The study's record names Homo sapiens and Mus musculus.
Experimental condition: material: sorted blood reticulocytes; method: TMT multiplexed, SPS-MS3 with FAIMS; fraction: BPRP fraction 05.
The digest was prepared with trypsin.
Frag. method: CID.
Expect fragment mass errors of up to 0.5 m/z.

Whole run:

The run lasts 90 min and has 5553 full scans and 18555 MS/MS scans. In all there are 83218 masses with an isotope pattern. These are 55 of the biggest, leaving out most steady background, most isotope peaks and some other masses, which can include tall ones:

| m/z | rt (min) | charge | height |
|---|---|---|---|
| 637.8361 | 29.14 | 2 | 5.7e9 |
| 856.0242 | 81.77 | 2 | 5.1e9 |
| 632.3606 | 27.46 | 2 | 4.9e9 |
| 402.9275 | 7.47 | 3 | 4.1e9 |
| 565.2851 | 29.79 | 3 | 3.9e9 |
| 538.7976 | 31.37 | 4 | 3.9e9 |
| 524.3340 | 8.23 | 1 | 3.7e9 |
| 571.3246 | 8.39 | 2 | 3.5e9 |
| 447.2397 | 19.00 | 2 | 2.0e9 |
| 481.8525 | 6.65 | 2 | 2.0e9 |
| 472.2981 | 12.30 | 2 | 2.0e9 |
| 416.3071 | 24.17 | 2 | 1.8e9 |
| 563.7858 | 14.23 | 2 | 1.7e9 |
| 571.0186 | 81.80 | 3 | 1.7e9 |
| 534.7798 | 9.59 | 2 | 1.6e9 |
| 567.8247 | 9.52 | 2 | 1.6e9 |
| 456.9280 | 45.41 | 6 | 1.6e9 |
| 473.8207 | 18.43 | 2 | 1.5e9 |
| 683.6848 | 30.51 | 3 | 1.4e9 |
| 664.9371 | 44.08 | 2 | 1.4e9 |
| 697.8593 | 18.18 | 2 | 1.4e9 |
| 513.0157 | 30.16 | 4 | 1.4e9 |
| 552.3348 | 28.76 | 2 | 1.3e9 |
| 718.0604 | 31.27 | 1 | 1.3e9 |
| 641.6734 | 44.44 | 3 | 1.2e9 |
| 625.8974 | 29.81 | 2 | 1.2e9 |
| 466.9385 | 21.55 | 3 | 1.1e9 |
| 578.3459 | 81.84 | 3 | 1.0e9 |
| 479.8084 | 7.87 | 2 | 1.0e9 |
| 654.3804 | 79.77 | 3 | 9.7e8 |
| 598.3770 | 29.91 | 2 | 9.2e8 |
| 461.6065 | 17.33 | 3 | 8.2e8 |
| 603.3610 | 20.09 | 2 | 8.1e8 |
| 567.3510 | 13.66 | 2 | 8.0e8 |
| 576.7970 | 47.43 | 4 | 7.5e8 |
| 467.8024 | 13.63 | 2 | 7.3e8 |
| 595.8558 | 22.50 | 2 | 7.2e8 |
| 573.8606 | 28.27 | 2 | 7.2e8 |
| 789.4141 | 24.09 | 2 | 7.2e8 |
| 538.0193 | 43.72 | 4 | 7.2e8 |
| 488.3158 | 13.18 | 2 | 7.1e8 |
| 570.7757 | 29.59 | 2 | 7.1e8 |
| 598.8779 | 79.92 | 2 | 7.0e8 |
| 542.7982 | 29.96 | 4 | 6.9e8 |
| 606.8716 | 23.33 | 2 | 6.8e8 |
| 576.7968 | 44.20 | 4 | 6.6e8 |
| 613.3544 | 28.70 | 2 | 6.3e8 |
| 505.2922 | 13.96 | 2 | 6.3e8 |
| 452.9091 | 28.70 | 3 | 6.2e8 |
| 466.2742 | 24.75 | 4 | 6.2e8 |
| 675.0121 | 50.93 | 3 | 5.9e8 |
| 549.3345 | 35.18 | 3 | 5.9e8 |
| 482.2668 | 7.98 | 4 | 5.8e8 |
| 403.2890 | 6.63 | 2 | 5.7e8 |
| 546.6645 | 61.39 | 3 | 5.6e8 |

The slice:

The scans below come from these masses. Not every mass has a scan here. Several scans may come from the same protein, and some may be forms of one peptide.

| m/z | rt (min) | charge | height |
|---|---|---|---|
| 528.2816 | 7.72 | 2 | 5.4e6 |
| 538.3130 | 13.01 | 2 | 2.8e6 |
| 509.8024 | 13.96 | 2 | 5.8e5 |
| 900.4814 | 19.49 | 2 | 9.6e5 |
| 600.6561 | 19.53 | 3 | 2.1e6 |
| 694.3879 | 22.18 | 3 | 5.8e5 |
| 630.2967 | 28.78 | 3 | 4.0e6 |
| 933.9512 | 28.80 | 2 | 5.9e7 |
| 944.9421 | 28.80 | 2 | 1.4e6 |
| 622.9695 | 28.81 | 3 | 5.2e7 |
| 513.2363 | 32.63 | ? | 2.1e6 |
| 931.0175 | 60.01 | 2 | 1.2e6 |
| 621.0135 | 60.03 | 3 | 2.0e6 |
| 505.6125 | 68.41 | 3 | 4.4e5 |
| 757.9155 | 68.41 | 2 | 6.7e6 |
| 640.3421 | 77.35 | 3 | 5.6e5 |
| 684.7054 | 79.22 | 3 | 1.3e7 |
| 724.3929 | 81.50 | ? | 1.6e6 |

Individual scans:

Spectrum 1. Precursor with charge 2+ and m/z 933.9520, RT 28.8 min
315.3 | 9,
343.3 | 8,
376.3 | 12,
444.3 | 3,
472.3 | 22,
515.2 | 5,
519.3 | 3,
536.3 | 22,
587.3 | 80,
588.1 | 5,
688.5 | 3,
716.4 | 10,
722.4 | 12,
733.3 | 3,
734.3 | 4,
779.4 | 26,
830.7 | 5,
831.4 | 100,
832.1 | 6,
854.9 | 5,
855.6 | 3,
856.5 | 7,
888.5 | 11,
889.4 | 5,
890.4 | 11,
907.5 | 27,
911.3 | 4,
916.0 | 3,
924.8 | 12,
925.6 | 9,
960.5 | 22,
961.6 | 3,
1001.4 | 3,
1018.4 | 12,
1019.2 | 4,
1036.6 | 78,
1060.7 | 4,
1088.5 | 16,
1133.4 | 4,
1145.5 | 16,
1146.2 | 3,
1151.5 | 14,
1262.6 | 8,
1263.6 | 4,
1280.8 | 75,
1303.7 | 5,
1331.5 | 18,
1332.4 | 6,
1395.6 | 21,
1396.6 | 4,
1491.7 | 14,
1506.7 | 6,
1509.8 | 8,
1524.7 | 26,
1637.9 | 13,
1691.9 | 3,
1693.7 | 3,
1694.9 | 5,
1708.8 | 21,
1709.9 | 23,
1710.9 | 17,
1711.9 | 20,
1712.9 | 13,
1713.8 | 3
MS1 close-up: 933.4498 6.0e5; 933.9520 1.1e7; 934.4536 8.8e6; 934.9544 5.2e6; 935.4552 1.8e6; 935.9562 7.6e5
Matched peaks:
376.3	y1+
536.3	y2+
722.4	y3+
779.4	y4+
907.5	y5+
1036.6	y6+
1151.5	y7+
1280.8	y8+
1395.6	y9+
1524.7	y10+
343.3	b1+
472.3	b2+
587.3	b3+
716.4	b4+
831.4	b5+
960.5	b6+
1088.5	b7+
1145.5	b8+
1331.5	b9+
1491.7	b10+
519.3	y2-NH3+
890.4	y5-NH3+
1262.6	y8-H2O+
1506.7	y10-H2O+
315.3	a1+
444.3	a2+
688.5	a4+
1303.7	a9+
924.8	p-H2O++
961.6	b6+ iso1
1332.4	b9+ iso1
1396.6	y9+ iso1
ID: (+229.16)-IEDEDEQGWC(+57.02)K(+229.16), probability 0.99

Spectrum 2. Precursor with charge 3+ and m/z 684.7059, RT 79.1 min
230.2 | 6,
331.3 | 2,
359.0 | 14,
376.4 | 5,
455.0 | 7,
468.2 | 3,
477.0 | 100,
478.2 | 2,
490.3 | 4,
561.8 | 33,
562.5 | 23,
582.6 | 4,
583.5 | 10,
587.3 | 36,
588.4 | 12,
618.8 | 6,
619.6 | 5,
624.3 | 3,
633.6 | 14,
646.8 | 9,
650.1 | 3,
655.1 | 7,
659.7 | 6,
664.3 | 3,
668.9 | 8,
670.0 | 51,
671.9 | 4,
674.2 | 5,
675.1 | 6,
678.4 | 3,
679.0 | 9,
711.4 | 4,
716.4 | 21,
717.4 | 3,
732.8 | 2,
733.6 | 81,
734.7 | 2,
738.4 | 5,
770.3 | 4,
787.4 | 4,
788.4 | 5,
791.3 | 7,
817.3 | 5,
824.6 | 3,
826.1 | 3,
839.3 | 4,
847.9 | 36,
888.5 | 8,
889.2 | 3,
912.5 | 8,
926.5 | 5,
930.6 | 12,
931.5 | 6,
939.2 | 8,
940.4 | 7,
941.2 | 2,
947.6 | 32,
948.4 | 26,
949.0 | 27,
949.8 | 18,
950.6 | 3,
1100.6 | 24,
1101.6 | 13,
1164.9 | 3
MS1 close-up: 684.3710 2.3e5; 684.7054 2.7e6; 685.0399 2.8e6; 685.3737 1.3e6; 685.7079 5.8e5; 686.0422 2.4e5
Matched peaks:
376.4	y1+
562.5	y2+
716.4	y4+
359.0	y4++
930.6	y6+
633.6	y9++
733.6	y11++
847.9	y13++
587.3	b3+
787.4	b5+
888.5	b6+
561.8	b8++
668.9	b10++
912.5	y6-H2O+
331.3	a1+
679.0	p-H2O+++
588.4	b3+ iso1
931.5	y6+ iso1
ID: (+229.16)-ELDSITPDITPGWK(+229.16), carrying a sodium ion in place of a proton (+21.982 Da) at an undetermined site, probability 0.90

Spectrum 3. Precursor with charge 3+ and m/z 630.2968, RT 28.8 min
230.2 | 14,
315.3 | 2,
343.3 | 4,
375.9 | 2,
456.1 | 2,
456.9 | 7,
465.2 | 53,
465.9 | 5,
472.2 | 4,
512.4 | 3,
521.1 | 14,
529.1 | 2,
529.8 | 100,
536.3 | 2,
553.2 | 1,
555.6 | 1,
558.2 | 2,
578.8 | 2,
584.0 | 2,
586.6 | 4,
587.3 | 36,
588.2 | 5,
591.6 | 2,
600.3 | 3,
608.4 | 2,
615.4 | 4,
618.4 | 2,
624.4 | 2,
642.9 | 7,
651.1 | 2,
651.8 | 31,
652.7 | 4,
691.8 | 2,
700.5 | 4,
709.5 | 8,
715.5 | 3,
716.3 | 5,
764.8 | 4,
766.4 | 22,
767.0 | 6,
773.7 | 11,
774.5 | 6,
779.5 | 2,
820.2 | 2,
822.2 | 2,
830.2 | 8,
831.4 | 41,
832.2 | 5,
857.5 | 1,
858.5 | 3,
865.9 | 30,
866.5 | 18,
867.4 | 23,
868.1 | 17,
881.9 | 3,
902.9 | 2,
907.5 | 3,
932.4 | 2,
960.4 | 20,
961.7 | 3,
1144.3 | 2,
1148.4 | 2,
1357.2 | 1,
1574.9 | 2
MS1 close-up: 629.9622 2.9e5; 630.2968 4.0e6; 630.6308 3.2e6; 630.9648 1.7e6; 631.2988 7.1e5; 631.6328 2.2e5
Compared with scan 1, the neutral mass is about 21.98 Da heavier. Shared peaks include scan 1's b1+, b2+, b4+, b5+, y2+, y4+ and y5+.
Matched peaks:
536.3	y2+
779.5	y4+
907.5	y5+
529.8	y6++
651.8	y8++
709.5	y9++
773.7	y10++
343.3	b1+
472.2	b2+
716.3	b4+
831.4	b5+
642.9	y8-H2O++
700.5	y9-H2O++
764.8	y10-H2O++
315.3	a1+
521.1	y6-H2O++ or y6-NH3++
587.3	b3+ or y7++
832.2	b5+ iso1
ID: (+229.16)-IEDEDEQGWC(+57.02)K(+229.16) + a sodium ion in place of a proton (+21.982 Da) (site open), probability 0.90

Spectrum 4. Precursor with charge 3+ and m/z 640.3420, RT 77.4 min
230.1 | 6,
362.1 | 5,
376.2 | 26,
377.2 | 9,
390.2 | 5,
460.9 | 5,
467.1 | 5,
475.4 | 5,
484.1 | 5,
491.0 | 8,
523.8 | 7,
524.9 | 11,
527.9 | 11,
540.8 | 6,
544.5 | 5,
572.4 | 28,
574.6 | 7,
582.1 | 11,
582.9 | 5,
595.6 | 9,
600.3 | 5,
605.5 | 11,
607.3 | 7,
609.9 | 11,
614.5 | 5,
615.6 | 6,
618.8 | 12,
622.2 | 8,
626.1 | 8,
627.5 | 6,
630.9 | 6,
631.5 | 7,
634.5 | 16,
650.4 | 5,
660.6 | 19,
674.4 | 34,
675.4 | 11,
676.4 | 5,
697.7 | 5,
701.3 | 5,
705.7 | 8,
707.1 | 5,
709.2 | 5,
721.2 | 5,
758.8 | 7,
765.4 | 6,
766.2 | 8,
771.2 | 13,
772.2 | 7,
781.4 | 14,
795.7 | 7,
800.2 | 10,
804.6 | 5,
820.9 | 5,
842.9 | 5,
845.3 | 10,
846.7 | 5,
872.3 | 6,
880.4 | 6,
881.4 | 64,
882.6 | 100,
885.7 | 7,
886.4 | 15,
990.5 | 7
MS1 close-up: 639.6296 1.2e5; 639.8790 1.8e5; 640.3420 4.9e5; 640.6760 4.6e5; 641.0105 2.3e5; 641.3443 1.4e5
Matched peaks:
376.2	y1+
572.4	y3+
527.9	y7++
765.4	y12++
390.2	b1+
650.4	b3+
674.4	b10++
634.5	p-H2O+++
377.2	y1+ iso1
ID: (+229.16)-C(+57.02)LFASGSPFEPVK(+229.16) plus a sodium ion in place of a proton (+21.982 Da), site not determined, probability 0.90

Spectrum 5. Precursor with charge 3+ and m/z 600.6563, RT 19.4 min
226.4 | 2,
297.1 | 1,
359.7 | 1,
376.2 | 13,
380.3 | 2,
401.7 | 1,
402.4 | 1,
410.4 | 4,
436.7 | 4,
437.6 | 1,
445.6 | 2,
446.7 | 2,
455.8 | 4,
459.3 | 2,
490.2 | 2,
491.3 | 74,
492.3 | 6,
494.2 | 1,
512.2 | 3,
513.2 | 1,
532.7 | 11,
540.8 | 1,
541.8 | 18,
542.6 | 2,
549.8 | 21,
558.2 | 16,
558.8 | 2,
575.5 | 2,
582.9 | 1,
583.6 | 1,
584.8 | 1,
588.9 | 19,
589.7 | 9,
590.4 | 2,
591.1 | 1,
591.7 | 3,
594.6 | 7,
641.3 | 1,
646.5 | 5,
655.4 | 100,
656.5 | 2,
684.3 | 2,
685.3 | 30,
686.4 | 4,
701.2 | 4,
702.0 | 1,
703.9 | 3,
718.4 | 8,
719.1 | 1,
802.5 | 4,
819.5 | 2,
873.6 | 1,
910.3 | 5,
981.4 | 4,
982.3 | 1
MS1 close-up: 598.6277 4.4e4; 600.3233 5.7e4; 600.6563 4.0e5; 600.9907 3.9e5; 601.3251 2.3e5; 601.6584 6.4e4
Matched peaks:
376.2	y1+
718.4	y4+
819.5	y5+
410.4	y5++
445.6	y6++
558.2	y8++
459.3	b3+
685.3	b5+
910.3	b7+
455.8	b7++
981.4	b8+
541.8	b9++
655.4	b11++
802.5	y5-NH3+
436.7	y6-H2O++
532.7	b9-H2O++
646.5	b11-H2O++
703.9	b12-H2O++
491.3	y2+ or b8++
549.8	y8-NH3++ or y8-H2O++
686.4	b5+ iso1
982.3	b8+ iso1
ID: (+229.16)-N(+0.98)GGPEPQATNIDK(+229.16), probability 0.98

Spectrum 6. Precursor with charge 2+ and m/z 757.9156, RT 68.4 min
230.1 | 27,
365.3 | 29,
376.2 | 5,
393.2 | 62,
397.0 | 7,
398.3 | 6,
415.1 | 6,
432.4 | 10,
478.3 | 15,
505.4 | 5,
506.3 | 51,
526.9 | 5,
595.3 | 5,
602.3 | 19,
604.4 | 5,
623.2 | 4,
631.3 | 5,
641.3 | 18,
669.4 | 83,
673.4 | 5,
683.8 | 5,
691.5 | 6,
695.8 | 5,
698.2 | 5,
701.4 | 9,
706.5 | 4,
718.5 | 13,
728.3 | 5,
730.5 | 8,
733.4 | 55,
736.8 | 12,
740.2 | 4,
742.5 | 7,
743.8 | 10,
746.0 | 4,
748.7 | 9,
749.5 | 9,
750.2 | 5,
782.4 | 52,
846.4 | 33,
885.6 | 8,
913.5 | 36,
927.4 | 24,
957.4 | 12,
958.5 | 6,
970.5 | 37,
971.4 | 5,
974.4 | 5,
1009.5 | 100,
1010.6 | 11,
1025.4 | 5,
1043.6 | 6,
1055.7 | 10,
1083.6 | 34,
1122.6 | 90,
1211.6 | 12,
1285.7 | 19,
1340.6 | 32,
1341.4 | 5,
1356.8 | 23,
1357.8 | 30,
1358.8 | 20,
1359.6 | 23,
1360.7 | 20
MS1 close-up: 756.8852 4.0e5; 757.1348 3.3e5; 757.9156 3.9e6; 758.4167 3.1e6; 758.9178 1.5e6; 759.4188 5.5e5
Matched peaks:
432.4	y3+
602.3	y5+
733.4	y6+
846.4	y7+
1009.5	y8+
505.4	y8++
1122.6	y9+
393.2	b1+
506.3	b2+
669.4	b3+
782.4	b4+
913.5	b5+
970.5	b6+
1083.6	b7+
1211.6	b8+
1340.6	b9+
365.3	a1+
478.3	a2+
641.3	a3+
748.7	p-H2O++
971.4	b6+ iso1
1010.6	y8+ iso1
1341.4	b9+ iso1
ID: (+229.16)-YIYIMGIQER, probability 0.99

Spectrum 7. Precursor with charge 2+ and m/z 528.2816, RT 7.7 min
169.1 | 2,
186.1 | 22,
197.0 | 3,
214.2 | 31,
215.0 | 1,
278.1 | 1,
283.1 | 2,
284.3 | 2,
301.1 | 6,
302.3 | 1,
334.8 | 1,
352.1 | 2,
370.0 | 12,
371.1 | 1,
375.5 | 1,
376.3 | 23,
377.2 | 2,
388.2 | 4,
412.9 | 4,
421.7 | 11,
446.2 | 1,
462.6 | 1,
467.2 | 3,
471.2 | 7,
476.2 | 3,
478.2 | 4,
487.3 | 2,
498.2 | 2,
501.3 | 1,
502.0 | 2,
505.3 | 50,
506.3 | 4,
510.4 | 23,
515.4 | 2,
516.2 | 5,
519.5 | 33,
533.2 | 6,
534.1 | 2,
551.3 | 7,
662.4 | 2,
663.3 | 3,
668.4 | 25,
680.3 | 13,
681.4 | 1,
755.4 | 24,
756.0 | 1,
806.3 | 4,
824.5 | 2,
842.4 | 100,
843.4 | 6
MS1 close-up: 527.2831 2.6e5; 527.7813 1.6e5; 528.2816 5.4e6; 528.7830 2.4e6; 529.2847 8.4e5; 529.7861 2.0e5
Matched peaks:
376.3	y1+
505.3	y2+
668.4	y3+
755.4	y4+
842.4	y5+
421.7	y5++
471.2	y6++
214.2	b2+
301.1	b3+
388.2	b4+
551.3	b5+
680.3	b6+
824.5	y5-H2O+
197.0	b2-NH3+
283.1	b3-H2O+
533.2	b5-H2O+
663.3	b6-NH3+
186.1	a2+
519.5	p-H2O++
377.2	y1+ iso1
506.3	y2+ iso1
681.4	b6+ iso1
843.4	y5+ iso1
ID: NVSSYEK(+229.16), probability 0.99

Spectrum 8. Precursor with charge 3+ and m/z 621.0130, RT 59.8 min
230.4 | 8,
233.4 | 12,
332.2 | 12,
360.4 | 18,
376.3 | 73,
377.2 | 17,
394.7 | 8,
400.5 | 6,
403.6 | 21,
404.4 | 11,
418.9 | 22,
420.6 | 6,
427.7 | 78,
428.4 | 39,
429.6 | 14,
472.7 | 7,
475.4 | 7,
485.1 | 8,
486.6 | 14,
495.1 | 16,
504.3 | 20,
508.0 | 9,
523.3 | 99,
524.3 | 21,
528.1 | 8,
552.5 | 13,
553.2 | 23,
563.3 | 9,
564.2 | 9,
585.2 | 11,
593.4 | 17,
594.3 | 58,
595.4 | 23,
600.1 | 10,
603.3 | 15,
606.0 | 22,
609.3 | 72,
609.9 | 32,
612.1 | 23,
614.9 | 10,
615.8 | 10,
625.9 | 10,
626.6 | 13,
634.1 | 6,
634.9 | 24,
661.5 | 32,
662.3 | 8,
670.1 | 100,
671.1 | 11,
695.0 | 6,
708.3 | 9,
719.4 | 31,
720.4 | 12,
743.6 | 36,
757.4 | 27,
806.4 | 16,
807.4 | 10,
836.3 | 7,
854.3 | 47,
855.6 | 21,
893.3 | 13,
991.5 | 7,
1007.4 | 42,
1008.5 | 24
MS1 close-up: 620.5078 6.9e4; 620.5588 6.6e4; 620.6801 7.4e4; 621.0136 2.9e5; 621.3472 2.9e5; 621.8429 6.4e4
Matched peaks:
376.3	y1+
523.3	y2+
594.3	y3+
757.4	y4+
854.3	y5+
427.7	y5++
485.1	y6++
528.1	y7++
563.3	b3+
719.4	b5+
806.4	b6+
1007.4	b8+
504.3	b8++
553.2	b9++
670.1	b11++
743.6	b12++
394.7	b6-H2O++
377.2	y1+ iso1
524.3	y2+ iso1
595.4	y3+ iso1
720.4	b5+ iso1
807.4	b6+ iso1
1008.5	b8+ iso1
ID: (+229.16)-GLYGVSSNPYAFK(+229.16), probability 0.99

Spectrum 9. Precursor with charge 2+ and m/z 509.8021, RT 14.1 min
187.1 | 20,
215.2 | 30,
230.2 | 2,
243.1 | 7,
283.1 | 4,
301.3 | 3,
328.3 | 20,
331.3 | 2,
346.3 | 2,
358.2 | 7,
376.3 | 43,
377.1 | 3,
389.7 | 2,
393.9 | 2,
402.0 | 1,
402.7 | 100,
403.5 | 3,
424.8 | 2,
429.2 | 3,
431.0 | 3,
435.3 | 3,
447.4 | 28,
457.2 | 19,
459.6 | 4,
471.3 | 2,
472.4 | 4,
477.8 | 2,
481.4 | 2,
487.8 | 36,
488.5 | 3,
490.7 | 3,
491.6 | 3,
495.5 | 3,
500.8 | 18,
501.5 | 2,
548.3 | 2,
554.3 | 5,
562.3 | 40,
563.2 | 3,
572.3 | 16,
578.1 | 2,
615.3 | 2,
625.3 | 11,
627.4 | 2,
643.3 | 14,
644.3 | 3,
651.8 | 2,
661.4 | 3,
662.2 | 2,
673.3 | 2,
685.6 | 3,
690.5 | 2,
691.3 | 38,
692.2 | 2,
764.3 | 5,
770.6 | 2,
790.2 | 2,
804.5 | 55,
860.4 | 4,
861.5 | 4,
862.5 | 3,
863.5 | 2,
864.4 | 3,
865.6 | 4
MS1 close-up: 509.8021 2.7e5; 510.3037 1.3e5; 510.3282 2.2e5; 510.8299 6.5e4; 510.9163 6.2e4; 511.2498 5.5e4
Matched peaks:
376.3	y1+
447.4	y2+
562.3	y3+
691.3	y4+
346.3	y4++
804.5	y5+
402.7	y5++
215.2	b2+
328.3	b3+
457.2	b4+
572.3	b5+
643.3	b6+
358.2	y1-H2O+
554.3	b5-H2O+
625.3	b6-H2O+
187.1	a2+
615.3	a6+
500.8	p-H2O++
377.1	y1+ iso1
563.2	y3+ iso1
644.3	b6+ iso1
692.2	y4+ iso1
ID: TIIEDAK(+229.16), probability 0.99

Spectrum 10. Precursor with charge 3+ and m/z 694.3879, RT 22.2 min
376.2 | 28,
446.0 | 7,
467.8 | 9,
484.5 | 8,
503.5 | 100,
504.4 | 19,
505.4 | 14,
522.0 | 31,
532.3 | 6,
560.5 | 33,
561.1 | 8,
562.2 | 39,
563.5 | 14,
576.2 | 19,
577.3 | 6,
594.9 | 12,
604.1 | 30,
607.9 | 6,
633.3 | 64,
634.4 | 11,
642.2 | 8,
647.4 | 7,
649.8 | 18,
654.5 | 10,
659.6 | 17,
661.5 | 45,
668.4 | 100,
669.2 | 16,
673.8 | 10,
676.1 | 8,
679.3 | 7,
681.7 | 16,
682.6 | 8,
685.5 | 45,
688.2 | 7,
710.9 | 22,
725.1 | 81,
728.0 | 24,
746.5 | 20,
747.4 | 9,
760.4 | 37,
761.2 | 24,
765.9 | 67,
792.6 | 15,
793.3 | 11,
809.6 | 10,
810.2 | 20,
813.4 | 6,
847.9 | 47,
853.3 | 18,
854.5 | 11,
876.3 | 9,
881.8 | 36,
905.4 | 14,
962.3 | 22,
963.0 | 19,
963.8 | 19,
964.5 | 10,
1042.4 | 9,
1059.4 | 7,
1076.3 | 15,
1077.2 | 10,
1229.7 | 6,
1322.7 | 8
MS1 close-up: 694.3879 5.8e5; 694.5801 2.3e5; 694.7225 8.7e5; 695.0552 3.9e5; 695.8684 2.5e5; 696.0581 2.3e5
Matched peaks:
376.2	y1+
562.2	y3+
633.3	y4+
746.5	y5+
962.3	y7+
1076.3	y8+
1322.7	y10+
661.5	y10++
446.0	b4++
503.5	b5++
560.5	b6++
604.1	b7++
668.4	b8++
725.1	b9++
760.4	b10++
853.3	b12++
1059.4	y8-NH3+
594.9	b7-H2O++
634.4	y4+ iso1
747.4	y5+ iso1
1077.2	y8+ iso1
ID: (+229.16)-K(+229.16)TAMDNSEIAGEK(+229.16), probability 0.99

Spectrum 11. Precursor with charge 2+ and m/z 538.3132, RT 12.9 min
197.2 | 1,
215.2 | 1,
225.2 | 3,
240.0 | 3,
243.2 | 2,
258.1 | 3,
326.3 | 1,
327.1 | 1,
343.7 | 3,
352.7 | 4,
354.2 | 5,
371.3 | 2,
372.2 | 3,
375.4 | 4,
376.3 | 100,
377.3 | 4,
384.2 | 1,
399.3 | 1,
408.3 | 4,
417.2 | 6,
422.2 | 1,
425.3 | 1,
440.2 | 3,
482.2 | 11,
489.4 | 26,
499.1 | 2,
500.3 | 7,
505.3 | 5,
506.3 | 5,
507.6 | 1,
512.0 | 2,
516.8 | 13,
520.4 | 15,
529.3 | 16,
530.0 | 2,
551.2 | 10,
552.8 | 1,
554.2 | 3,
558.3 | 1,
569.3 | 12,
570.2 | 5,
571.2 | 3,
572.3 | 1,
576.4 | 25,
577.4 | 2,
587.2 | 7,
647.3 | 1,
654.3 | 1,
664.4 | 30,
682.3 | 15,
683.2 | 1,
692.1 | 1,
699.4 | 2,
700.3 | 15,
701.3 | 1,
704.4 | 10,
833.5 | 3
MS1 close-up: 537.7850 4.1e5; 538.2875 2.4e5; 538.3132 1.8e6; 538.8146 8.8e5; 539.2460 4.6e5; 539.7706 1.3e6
Matched peaks:
376.3	y1+
489.4	y2+
576.4	y3+
704.4	y4+
352.7	y4++
833.5	y5+
417.2	y5++
243.2	b2+
372.2	b3+
500.3	b4+
587.2	b5+
700.3	b6+
225.2	b2-H2O+
354.2	b3-H2O+
482.2	b4-H2O+
569.3	b5-H2O+
682.3	b6-H2O+
529.3	p-H2O++
377.3	y1+ iso1
577.4	y3+ iso1
683.2	b6-H2O+ iso1
701.3	b6+ iso1
ID: ELEQSIK(+229.16), probability 0.98

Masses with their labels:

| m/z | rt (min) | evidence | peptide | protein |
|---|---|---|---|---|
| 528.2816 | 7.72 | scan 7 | NVSSYEK(+229.16) | Pacsin2 |
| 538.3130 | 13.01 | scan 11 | ELEQSIK(+229.16) | Pacsin2 |
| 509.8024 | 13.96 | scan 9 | TIIEDAK(+229.16) | Immt |
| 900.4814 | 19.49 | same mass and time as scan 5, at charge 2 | (+229.16)-N(+0.98)GGPEPQATNIDK(+229.16) | Tut7 |
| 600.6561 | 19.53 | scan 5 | (+229.16)-N(+0.98)GGPEPQATNIDK(+229.16) | Tut7 |
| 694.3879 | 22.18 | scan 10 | (+229.16)-K(+229.16)TAMDNSEIAGEK(+229.16) | Immt |
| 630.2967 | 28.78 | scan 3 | (+229.16)-IEDEDEQGWC(+57.02)K(+229.16) plus a sodium ion in place of a proton (+21.982 Da), site not determined | Pacsin2 |
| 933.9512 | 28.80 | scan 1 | (+229.16)-IEDEDEQGWC(+57.02)K(+229.16) | Pacsin2 |
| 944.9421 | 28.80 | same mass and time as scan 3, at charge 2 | (+229.16)-IEDEDEQGWC(+57.02)K(+229.16) plus a sodium ion in place of a proton (+21.982 Da), site not determined | Pacsin2 |
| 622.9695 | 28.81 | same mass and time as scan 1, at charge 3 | (+229.16)-IEDEDEQGWC(+57.02)K(+229.16) | Pacsin2 |
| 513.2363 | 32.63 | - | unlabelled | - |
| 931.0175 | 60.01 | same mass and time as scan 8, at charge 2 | (+229.16)-GLYGVSSNPYAFK(+229.16) | Tut7 |
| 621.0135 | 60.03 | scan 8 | (+229.16)-GLYGVSSNPYAFK(+229.16) | Tut7 |
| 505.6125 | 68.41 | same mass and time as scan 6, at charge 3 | (+229.16)-YIYIMGIQER | Me2 |
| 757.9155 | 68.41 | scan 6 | (+229.16)-YIYIMGIQER | Me2 |
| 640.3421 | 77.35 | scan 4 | (+229.16)-C(+57.02)LFASGSPFEPVK(+229.16), carrying a sodium ion in place of a proton (+21.982 Da) at an undetermined site | Me2 |
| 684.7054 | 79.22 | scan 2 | (+229.16)-ELDSITPDITPGWK(+229.16), carrying a sodium ion in place of a proton (+21.982 Da) at an undetermined site | Immt |
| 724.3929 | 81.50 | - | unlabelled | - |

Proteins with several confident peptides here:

- Scans 1, 3, 7 and 11: 3 peptides of Protein kinase C and casein kinase substrate in neurons protein 2 (Pacsin2, Q9WVE8). These scans cover residues 269-275, 384-390 and 456-466 of its 486 residues.
- Scans 2, 9 and 10: 3 peptides of MICOS complex subunit Mic60 (Immt, Q8CAQ8). These scans cover residues 256-268, 306-312 and 371-384 of its 757 residues.
- Scans 4 and 6: 2 peptides of NAD-dependent malic enzyme, mitochondrial (Me2, Q99KE1). These scans cover residues 82-91 and 441-453 of its 589 residues.
- Scans 5 and 8: 2 peptides of Terminal uridylyltransferase 7 (Tut7, Q5BLK4). These scans cover residues 68-80 and 659-671 of its 1491 residues.